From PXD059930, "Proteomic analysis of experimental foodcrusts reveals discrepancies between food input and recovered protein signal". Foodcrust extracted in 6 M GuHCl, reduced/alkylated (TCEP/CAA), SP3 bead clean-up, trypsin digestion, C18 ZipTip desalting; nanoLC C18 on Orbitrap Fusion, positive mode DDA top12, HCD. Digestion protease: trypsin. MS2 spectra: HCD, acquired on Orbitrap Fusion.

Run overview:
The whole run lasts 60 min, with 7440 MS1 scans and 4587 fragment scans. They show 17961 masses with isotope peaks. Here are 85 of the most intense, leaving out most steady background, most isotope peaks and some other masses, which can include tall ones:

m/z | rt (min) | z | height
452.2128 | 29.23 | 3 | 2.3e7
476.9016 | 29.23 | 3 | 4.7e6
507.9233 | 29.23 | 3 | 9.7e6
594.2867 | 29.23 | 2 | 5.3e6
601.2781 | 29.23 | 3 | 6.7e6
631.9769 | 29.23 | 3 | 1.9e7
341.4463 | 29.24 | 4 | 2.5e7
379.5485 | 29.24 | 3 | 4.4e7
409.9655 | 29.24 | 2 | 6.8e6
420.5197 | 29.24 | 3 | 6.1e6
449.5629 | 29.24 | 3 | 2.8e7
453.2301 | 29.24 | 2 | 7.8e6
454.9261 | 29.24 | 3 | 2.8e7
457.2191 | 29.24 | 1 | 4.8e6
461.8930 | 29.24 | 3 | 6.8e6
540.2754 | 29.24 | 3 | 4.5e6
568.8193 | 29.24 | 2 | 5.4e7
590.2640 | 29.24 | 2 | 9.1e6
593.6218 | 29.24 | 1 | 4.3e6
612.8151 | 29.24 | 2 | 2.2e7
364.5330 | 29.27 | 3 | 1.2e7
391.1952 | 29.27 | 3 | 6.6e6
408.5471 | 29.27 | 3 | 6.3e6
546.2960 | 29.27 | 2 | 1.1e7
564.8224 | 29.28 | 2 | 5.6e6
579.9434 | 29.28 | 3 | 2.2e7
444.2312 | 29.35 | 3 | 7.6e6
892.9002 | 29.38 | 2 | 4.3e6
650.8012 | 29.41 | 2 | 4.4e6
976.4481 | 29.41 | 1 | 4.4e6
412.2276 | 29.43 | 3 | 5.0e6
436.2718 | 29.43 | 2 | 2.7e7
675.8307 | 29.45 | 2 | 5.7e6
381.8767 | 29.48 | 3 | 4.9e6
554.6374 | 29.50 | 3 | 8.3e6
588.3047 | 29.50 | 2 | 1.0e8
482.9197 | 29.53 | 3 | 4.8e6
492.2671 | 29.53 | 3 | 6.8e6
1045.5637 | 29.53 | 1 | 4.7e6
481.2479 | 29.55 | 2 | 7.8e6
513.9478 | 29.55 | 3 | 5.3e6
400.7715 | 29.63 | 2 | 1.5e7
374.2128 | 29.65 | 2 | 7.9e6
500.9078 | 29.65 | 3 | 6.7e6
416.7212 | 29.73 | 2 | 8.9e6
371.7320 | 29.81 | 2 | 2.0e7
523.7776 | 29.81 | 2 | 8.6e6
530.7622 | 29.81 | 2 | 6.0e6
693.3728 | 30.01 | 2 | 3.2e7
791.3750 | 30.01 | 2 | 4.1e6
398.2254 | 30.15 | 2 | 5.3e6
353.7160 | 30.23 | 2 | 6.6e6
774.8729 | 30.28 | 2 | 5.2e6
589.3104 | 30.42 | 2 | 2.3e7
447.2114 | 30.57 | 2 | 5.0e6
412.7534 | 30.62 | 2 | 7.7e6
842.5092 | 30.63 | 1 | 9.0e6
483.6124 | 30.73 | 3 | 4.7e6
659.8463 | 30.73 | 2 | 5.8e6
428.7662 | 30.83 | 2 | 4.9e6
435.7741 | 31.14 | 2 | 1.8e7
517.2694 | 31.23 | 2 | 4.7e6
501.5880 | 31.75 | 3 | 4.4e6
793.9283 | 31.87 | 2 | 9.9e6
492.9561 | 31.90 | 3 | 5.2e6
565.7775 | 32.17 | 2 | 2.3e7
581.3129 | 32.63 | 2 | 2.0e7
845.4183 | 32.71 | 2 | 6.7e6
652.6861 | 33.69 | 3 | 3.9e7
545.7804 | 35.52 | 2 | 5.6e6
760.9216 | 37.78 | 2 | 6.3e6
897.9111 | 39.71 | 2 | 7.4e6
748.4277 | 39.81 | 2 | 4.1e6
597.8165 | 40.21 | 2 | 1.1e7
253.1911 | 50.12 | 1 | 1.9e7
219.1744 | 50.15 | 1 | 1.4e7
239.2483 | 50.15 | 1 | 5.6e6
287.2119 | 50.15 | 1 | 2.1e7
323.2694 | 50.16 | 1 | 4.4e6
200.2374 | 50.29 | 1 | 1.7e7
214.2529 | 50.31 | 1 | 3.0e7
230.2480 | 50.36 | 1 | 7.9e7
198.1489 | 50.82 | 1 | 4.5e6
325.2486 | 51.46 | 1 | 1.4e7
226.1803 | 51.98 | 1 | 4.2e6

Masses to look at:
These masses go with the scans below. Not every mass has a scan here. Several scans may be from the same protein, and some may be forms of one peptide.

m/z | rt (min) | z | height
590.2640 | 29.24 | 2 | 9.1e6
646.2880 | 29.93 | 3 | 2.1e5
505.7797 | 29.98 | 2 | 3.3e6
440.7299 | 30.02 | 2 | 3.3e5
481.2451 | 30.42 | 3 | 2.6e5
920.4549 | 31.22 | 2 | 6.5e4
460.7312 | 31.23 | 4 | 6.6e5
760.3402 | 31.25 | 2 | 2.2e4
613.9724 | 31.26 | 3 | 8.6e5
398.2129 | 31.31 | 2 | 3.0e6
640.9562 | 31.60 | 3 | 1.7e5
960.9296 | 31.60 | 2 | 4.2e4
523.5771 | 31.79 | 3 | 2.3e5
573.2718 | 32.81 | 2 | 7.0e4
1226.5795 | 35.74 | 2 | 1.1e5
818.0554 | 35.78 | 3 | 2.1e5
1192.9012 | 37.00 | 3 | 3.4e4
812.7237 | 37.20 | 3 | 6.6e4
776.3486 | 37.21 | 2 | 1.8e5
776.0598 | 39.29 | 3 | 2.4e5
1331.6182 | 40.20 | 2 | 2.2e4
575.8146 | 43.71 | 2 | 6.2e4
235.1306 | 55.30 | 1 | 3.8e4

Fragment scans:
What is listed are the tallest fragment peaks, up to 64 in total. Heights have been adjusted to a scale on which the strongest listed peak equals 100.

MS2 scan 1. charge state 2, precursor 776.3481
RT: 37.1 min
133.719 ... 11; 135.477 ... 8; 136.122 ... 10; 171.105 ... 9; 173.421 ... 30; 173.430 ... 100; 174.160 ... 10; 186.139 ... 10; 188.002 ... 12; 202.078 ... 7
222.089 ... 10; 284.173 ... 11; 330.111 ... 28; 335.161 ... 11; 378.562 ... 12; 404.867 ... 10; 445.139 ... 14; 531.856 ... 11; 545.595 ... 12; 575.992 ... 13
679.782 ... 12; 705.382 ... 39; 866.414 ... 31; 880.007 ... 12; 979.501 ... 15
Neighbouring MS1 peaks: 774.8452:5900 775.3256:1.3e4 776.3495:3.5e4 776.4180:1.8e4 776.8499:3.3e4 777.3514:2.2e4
Ions assigned:
284.17 → y2
330.11 → b3
445.14 → b4
866.41 → y8
979.50 → y9
Candidate: (-17.03)-QAM(+15.99)DQISGGFFSHK - probable, 90%

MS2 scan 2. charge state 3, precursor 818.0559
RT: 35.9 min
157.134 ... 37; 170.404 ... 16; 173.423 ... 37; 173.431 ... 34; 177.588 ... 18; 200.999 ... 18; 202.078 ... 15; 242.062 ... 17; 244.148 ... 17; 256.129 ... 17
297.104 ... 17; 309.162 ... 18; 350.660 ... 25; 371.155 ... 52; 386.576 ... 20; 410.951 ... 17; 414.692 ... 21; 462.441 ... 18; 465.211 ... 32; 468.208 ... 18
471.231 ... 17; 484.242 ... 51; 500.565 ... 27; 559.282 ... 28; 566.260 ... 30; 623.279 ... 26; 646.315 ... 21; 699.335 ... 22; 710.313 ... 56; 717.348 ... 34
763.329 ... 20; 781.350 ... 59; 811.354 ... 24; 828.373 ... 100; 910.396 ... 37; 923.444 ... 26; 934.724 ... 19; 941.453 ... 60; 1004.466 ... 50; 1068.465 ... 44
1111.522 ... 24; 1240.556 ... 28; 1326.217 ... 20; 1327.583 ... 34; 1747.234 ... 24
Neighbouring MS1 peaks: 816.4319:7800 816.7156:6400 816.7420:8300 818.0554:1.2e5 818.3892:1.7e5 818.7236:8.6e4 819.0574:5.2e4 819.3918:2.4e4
Ions assigned:
157.13 → a2
256.13 → int. PSA
371.16 → int. PSAD
465.21 → y4
484.24 → int. PSADL
559.28 → y6-CH4SO
566.26 → y5
623.28 → y6
646.32 → y7-CH4SO
710.31 → y7
717.35 → y8-CH4SO
763.33 → y8-H2O
781.35 → y8
910.40 → y9
1004.47 → y11-CH4SO
1068.47 → y11
1240.56 → y13
1327.58 → y14
Candidate: AIPSADLSEQISTAGTEASGTGNM(+15.99)K - probable, 90%

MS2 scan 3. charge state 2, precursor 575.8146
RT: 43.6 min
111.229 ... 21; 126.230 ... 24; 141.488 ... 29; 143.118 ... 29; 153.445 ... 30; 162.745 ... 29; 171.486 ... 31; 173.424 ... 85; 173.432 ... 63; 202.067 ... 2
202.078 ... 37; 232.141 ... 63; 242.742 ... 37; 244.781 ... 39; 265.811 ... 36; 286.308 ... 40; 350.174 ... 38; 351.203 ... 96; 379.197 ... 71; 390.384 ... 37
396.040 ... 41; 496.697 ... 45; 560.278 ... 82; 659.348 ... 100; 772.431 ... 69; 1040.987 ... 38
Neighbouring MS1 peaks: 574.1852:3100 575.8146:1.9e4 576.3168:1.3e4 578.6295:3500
Ions assigned:
232.14 → y2
351.20 → a4
379.20 → b4
560.28 → y6
659.35 → y7
772.43 → y8
Candidate: (-17.03)-QPGLLVVGGDGR - probable, 90%

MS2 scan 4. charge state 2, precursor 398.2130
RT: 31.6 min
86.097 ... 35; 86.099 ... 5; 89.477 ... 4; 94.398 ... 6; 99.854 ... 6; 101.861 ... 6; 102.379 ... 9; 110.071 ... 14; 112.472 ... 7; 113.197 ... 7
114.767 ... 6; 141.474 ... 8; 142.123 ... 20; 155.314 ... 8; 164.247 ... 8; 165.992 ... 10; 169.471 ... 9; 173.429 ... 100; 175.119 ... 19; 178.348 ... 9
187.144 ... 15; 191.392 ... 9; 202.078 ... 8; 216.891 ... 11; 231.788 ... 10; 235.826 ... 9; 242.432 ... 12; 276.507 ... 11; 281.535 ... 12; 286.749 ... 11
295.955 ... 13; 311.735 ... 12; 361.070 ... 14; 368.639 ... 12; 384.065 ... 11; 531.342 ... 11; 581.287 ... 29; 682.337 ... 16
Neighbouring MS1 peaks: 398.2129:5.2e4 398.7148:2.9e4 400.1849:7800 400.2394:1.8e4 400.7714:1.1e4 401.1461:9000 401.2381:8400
Ions assigned: no assignments
Candidate: unknown

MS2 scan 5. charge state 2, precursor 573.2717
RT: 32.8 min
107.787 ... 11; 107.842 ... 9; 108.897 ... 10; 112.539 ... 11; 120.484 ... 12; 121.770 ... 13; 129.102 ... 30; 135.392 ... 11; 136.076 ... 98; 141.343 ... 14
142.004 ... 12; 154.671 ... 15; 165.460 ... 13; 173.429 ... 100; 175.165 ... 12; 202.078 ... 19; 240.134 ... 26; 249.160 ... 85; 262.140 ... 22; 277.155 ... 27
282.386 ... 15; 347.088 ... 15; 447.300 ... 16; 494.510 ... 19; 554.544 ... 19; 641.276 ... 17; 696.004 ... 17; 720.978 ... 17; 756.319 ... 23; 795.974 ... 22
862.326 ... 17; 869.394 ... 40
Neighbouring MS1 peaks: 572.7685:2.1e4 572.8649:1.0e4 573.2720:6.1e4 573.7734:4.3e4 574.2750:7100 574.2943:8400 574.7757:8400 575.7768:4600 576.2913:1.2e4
Ions assigned:
136.08 → immonium Y
249.16 → a2
262.14 → y2
277.16 → b2
641.28 → y5
756.32 → y6
869.39 → y7
Candidate: LYIDSYEKD - secure, 99%

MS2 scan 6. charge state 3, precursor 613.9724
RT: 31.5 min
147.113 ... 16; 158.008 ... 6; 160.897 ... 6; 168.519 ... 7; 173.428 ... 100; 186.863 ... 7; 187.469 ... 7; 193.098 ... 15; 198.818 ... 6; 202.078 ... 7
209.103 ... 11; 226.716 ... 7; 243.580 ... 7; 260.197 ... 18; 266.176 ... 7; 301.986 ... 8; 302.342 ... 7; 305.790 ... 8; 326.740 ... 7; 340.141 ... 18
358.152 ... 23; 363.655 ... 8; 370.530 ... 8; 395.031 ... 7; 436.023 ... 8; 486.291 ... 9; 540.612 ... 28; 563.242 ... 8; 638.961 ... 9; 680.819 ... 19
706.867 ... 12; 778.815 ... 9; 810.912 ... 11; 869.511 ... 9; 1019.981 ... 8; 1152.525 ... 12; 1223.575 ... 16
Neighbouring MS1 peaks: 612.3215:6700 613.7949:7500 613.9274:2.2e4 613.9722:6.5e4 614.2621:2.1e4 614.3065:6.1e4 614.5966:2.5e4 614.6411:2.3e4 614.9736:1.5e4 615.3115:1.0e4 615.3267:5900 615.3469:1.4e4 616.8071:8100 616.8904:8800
Ions assigned:
147.11 → y1
193.10 → a2
260.20 → y2
340.14 → b3-H2O
358.15 → b3
486.29 → y4
540.61 → y13 3+
869.51 → y7
Candidate: GYHASEYYNRIPELK - probable, 90%

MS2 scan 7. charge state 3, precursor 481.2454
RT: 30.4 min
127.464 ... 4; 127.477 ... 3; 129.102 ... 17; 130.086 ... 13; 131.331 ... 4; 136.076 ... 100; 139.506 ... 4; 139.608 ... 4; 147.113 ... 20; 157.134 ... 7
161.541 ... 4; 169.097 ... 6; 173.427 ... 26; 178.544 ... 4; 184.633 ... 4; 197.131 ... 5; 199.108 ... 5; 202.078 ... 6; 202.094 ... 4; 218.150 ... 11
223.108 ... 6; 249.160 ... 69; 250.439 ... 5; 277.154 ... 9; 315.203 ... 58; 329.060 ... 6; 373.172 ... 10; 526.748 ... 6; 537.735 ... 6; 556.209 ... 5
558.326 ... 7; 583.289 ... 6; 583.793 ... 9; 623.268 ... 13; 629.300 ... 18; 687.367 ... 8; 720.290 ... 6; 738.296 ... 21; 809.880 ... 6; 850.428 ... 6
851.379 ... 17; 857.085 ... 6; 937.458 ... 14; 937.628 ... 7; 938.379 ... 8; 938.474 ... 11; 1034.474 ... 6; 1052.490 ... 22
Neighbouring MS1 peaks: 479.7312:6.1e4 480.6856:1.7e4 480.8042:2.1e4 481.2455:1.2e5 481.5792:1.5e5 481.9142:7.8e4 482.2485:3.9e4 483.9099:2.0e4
Relative to scan 5, the neutral mass is about 296.19 Da heavier. The peaks in common include scan 5's b2. Moved by the same mass: that scan's y2 to 558.33 (y5 here), y5 to 937.46 (y8 here), y6 to 1052.49 (y9 here).
Ions assigned:
129.10 → y1-H2O
130.09 → y1-NH3
136.08 → immonium Y
147.11 → y1
169.10 → int. PA
218.15 → y2
249.16 → a2
277.15 → b2
315.20 → y3
373.17 → int. EKD
526.75 → y9 2+
558.33 → y5
583.29 → y10 2+
583.79 → y10 2+ 13C
687.37 → y6
850.43 → y7
937.46 → y8
1034.47 → y9-H2O
1052.49 → y9
Candidate: LYIDSYEKDPAK - secure, 99%

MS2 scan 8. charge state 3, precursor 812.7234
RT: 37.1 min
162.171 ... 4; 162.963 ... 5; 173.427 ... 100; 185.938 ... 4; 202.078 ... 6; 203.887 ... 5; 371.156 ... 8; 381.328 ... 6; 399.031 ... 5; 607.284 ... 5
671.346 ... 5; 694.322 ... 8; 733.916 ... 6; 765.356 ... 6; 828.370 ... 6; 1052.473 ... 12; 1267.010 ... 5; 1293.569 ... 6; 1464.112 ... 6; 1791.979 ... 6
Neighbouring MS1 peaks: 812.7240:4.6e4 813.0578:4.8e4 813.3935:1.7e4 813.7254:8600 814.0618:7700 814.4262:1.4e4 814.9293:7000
Compared with scan 2, this peptide measures about 16.00 Da lighter. Shifted by that mass: scan 2's y6 to 607.28, y7 to 694.32, y8 to 765.36, y11 to 1052.47.
Ions assigned:
607.28 → y6
694.32 → y7
765.36 → y8
1052.47 → y11
1293.57 → y14-H2O
Candidate: AIPSADLSEQISTAGTEASGTGNMK - uncertain, 60%; anything else - uncertain, 40%

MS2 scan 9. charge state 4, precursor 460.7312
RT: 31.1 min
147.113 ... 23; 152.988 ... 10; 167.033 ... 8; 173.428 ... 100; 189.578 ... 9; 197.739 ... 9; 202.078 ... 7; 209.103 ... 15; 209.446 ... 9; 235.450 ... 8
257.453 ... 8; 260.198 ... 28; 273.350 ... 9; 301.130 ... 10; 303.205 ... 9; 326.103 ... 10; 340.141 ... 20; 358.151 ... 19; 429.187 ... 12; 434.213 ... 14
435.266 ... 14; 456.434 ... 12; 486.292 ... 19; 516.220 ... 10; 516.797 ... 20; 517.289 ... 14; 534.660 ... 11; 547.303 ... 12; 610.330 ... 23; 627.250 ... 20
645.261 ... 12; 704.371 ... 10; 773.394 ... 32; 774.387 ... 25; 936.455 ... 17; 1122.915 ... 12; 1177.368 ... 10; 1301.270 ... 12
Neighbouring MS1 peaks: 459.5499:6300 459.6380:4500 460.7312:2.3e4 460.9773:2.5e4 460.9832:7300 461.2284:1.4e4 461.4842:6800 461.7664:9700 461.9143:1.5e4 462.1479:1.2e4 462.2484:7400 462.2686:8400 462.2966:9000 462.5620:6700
Same neutral mass as scan 6, in a different charge state and at about the same time. The peaks in common include that scan's b3, y1, y2 and y4.
Ions assigned:
147.11 → y1
260.20 → y2
340.14 → b3-H2O
358.15 → b3
429.19 → b4
434.21 → int. YNR
435.27 → y7 2+
486.29 → y4
516.22 → b5
516.80 → y8 2+
547.30 → int. YNRI
627.25 → b6-H2O
645.26 → b6
Candidate: GYHASEYYNRIPELK - secure, 99%

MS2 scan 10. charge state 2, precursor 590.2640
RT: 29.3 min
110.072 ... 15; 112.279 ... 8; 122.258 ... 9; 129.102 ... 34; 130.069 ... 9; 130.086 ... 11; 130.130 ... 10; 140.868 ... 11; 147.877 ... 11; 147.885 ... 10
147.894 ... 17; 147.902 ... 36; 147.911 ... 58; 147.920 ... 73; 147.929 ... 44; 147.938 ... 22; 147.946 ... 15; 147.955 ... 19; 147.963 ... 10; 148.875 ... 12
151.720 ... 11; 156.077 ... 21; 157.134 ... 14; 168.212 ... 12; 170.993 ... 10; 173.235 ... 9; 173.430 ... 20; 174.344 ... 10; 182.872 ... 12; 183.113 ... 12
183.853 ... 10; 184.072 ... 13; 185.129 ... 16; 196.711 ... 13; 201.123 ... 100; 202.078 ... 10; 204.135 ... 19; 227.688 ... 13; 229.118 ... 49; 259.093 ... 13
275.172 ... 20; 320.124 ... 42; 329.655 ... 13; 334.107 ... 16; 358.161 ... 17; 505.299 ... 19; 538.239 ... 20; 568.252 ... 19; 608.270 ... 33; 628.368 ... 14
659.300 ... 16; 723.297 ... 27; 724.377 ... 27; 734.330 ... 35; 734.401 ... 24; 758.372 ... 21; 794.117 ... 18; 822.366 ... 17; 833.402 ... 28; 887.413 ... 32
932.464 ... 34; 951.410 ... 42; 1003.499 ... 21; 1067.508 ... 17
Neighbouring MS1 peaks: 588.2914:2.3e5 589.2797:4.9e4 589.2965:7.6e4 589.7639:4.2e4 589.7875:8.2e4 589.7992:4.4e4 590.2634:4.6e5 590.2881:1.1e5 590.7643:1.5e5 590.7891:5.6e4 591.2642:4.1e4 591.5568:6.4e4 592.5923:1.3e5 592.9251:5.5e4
Ions assigned:
129.10 → y1-H2O
130.09 → y1-NH3
201.12 → a2
204.14 → y2
229.12 → b2
275.17 → y3
334.11 → int. DAM(+15.99)
358.16 → b3
608.27 → y6
659.30 → y7-CH4SO
723.30 → y7
758.37 → y8-CH4SO
822.37 → y8
887.41 → y9-CH4SO
951.41 → y9
Candidate: VEEVDAM(+15.99)DAGK - secure, 99%

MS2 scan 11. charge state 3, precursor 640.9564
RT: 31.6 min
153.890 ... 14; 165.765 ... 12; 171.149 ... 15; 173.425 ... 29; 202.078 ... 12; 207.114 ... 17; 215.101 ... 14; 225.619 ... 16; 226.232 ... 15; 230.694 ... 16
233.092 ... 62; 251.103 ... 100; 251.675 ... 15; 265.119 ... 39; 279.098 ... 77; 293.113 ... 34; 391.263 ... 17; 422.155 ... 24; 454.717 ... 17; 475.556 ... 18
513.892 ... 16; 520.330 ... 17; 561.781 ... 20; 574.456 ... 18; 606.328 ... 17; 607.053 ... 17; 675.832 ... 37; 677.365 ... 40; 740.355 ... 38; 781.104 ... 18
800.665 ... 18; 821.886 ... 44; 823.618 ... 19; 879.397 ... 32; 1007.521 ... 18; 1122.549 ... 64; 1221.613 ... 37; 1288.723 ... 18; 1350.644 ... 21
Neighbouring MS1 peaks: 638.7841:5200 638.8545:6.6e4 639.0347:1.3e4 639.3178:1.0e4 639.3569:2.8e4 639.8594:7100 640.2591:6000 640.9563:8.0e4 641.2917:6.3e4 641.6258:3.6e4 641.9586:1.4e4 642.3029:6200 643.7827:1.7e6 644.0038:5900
Ions assigned:
215.10 → int. VD
251.10 → a2
265.12 → int. YE-CO
279.10 → b2
293.11 → int. YE
422.16 → int. YEE
561.78 → y10 2+
606.33 → y5
675.83 → y12 2+
677.37 → y6
740.36 → y13 2+
821.89 → y14 2+
879.40 → y15 2+
1007.52 → y9
1122.55 → y10
1221.61 → y11
1350.64 → y12
Candidate: YDYEEVDSDKANTMIK - secure, 99%

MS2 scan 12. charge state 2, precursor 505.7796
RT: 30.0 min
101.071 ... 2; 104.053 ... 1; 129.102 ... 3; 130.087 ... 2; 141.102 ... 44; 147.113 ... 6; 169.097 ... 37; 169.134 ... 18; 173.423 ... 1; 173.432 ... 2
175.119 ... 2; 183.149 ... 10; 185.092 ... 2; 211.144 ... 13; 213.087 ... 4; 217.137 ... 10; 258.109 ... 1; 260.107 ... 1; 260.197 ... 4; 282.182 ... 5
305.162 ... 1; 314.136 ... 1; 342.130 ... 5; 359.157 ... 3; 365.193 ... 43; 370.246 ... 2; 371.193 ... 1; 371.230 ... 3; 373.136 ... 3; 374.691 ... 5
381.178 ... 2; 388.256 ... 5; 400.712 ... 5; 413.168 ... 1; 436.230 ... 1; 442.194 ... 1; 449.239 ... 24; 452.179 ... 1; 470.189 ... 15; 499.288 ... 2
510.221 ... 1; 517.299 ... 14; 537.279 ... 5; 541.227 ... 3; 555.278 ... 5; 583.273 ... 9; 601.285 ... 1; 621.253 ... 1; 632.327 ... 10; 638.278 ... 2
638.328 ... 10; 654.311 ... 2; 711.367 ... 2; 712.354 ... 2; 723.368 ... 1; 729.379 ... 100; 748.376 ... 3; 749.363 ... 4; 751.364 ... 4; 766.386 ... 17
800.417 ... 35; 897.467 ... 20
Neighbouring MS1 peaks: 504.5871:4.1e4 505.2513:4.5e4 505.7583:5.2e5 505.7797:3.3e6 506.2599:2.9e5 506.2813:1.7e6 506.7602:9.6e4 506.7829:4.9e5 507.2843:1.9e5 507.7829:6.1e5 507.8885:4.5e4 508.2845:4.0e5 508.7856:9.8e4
Ions assigned:
101.07 → immonium Q
129.10 → y1-H2O
130.09 → y1-NH3
141.10 → int. PA-CO
147.11 → y1
169.10 → int. PA
183.15 → a2
185.09 → int. PD-CO
211.14 → b2
213.09 → int. PD
258.11 → int. EQ
260.20 → y2
282.18 → b3
342.13 → int. PDE
365.19 → y6 2+
370.25 → y3-H2O
371.19 → int. EQL
371.23 → y3-NH3
373.14 → int. DEQ
381.18 → int. PAPD
388.26 → y3
400.71 → y7 2+
413.17 → int. APDE
449.24 → y8 2+
470.19 → int. PDEQ
499.29 → y4-H2O
510.22 → int. PAPDE
517.30 → y4
583.27 → int. PDEQL
632.33 → y5
638.28 → int. PAPDEQ
711.37 → y6-H2O
712.35 → y6-NH3
723.37 → a7
729.38 → y6
751.36 → b7
800.42 → y7
897.47 → y8
Candidate: IPAPDEQLK - secure, 99%

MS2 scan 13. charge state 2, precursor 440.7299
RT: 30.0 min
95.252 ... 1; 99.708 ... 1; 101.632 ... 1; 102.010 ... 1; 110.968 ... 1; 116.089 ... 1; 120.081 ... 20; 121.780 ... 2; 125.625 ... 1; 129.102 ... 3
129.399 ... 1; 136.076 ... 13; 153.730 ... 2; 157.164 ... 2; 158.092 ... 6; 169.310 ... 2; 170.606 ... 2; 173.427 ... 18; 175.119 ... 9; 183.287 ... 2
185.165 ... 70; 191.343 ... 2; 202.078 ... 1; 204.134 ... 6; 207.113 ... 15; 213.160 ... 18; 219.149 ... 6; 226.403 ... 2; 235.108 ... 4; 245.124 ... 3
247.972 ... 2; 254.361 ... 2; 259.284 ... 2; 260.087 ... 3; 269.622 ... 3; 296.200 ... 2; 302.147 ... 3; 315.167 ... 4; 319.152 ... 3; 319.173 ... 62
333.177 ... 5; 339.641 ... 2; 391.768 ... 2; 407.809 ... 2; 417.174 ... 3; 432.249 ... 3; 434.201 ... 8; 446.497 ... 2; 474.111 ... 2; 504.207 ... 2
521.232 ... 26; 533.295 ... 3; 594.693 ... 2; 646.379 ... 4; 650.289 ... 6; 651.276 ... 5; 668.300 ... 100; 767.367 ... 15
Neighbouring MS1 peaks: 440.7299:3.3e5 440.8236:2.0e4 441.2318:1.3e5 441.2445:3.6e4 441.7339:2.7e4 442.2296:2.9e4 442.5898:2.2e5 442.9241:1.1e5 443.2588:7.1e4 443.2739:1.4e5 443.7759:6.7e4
Ions assigned:
120.08 → immonium F
158.09 → y1-NH3
175.12 → y1
185.17 → a2
207.11 → int. FS-CO
213.16 → b2
235.11 → int. FS
245.12 → y2-NH3
260.09 → int. SDG
302.15 → y3-NH3
319.17 → y3
417.17 → y4-NH3
434.20 → y4
504.21 → y5-NH3
521.23 → y5
650.29 → y6-H2O
651.28 → y6-NH3
668.30 → y6
767.37 → y7
Candidate: IVFSDGSR - secure, 99%

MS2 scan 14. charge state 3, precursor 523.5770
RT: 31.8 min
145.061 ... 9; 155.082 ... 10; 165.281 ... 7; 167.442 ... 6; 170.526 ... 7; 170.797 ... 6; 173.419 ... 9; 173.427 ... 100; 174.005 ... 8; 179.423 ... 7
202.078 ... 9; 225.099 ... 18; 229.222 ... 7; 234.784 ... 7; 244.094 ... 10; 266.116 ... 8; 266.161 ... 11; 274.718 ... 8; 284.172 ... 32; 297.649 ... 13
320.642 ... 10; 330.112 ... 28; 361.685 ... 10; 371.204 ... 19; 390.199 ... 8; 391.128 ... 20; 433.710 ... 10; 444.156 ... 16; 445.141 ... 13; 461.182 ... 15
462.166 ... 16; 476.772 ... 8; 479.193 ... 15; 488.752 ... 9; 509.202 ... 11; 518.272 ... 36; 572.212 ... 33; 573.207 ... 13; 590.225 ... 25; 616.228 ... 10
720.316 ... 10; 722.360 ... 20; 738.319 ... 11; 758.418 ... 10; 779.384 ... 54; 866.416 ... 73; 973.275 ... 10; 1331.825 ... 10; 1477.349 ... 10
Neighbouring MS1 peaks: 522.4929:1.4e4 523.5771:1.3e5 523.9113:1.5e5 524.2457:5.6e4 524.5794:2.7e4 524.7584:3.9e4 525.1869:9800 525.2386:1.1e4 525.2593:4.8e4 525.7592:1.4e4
Relative to scan 1, the neutral mass is about 17.03 Da heavier. The peaks in common include scan 1's y2 and y8. Shifted by that mass: that scan's b4 to 462.17.
Ions assigned:
145.06 → int. SG
225.10 → int. SH
244.09 → int. DQ
266.16 → y2-H2O
284.17 → y2
330.11 → b3-NH3
361.69 → y6 2+
371.20 → y3
390.20 → y7 2+
391.13 → int. M(+15.99)DQ
433.71 → y8 2+
444.16 → b4-H2O
445.14 → b4-NH3
462.17 → b4
518.27 → y4
572.21 → b5-H2O
590.23 → b5
722.36 → y6
779.38 → y7
866.42 → y8
Candidate: QAM(+15.99)DQISGGFFSHK - secure, 99%

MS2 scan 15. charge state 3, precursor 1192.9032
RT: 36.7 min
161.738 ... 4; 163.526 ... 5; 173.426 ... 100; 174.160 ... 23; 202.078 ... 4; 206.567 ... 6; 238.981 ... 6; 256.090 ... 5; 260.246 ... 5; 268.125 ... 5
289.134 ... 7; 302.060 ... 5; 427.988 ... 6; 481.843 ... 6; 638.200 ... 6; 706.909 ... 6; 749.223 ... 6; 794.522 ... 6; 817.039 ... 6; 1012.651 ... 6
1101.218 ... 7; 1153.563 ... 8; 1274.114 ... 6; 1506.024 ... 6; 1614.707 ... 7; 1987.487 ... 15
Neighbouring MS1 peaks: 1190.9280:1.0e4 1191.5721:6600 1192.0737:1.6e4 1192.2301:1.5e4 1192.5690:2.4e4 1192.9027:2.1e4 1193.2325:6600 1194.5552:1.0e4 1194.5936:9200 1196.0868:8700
Ions assigned: no assignments
Candidate: no reliable match

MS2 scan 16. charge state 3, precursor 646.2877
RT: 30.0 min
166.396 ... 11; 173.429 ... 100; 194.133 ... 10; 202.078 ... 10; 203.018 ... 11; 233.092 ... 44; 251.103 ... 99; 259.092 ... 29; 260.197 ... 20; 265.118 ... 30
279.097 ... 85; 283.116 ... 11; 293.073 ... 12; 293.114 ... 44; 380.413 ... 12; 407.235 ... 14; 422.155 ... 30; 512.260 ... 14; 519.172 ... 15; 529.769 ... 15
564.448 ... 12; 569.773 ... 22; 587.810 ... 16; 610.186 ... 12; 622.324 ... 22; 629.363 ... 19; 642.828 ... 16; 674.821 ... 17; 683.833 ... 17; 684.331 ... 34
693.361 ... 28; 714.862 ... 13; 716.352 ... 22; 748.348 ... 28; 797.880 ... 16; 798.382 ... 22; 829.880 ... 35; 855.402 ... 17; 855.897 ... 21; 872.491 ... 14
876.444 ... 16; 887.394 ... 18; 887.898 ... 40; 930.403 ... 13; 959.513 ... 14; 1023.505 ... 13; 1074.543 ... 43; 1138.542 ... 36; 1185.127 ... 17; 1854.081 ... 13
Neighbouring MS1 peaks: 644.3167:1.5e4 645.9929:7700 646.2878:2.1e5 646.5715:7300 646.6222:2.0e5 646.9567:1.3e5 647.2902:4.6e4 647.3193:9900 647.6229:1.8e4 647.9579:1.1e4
Relative to scan 11, the neutral mass is about 15.99 Da heavier. The peaks in common include scan 11's b2. Shifted by that mass, divided by the ion's charge: that scan's y5 to 622.32, y6 to 693.36, y9 to 1023.51, y10 to 1138.54, y10 2+ to 569.77.
Ions assigned:
251.10 → a2
260.20 → y2
279.10 → b2
407.24 → y3
422.16 → int. YEE
512.26 → y9 2+
569.77 → y10 2+
622.32 → y5
629.36 → y6-CH4SO
674.82 → y12-H2O 2+
683.83 → y12 2+
693.36 → y6
716.35 → y13-CH4SO 2+
748.35 → y13 2+
797.88 → y14-CH4SO 2+
798.38 → y14-CH4SO 2+ 13C
829.88 → y14 2+
855.40 → y15-CH4SO 2+
855.90 → y15-CH4SO 2+ 13C
887.39 → y15 2+
959.51 → y9-CH4SO
1023.51 → y9
1074.54 → y10-CH4SO
1138.54 → y10
Candidate: YDYEEVDSDKANTM(+15.99)IK - secure, 99%

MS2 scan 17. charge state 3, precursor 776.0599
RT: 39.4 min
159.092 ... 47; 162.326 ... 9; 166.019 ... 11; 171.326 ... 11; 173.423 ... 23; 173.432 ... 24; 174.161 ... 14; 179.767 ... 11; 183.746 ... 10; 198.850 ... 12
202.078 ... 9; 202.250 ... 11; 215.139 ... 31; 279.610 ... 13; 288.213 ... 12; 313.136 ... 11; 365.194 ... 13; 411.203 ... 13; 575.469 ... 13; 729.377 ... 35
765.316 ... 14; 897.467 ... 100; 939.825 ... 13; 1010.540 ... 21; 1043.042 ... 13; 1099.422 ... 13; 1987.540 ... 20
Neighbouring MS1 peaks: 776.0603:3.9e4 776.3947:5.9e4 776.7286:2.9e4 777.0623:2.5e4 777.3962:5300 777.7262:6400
Compared with scan 12, the neutral mass is about 1315.61 Da heavier. The peaks in common include that scan's y6, y6 2+ and y8.
Ions assigned:
159.09 → immonium W
215.14 → a2
365.19 → y6 2+
411.20 → b3-H2O
729.38 → y6
897.47 → y8
1010.54 → y9
Candidate: EIWGM(+15.99)EPSLEKIPAPDEQLK - uncertain, 60%; anything else - uncertain, 40%

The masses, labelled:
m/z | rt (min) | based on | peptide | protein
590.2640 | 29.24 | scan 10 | VEEVDAM(+15.99)DAGK | pygma
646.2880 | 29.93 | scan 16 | YDYEEVDSDKANTM(+15.99)IK | pgm1
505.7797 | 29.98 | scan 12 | IPAPDEQLK | pygma
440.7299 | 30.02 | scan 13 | IVFSDGSR | pgm1
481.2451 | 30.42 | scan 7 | LYIDSYEKDPAK | pgm1
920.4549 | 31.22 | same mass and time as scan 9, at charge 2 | GYHASEYYNRIPELK | pygma
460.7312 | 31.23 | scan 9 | GYHASEYYNRIPELK | pygma
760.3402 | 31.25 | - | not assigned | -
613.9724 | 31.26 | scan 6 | GYHASEYYNRIPELK | pygma
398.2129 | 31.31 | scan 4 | not assigned | -
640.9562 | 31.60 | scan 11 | YDYEEVDSDKANTMIK | pgm1
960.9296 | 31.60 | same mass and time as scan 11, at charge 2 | YDYEEVDSDKANTMIK | pgm1
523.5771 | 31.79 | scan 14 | QAM(+15.99)DQISGGFFSHK | pygma
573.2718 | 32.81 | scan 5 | LYIDSYEKD | pgm1
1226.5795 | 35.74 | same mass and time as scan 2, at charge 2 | AIPSADLSEQISTAGTEASGTGNM(+15.99)K | pygma
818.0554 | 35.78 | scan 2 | AIPSADLSEQISTAGTEASGTGNM(+15.99)K | pygma
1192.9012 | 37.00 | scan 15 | not assigned | -
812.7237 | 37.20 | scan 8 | AIPSADLSEQISTAGTEASGTGNMK (uncertain) | pygma, if the peptide is right
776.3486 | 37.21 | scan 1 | (-17.03)-QAM(+15.99)DQISGGFFSHK | pygma
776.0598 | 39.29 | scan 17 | EIWGM(+15.99)EPSLEKIPAPDEQLK (uncertain) | pygma, if the peptide is right
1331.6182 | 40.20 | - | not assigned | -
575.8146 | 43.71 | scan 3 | (-17.03)-QPGLLVVGGDGR | pgm1
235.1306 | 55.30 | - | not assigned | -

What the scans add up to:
- Scans 1, 2, 6, 9, 10, 12 and 14: 5 peptides of Alpha-1,4 glucan phosphorylase (pygma, B5DG55, Salmo salar). These scans cover residues 657-681, 716-755 and 836-844 of its 844 residues. Scans 8 and 17 may belong here too.
- Scans 3, 5, 7, 11, 13 and 16: 5 peptides of Phosphoglucomutase-1 (pgm1, B5DG72, Salmo salar). These scans cover residues 53-64, 427-442, 491-498 and 515-526 of its 561 residues.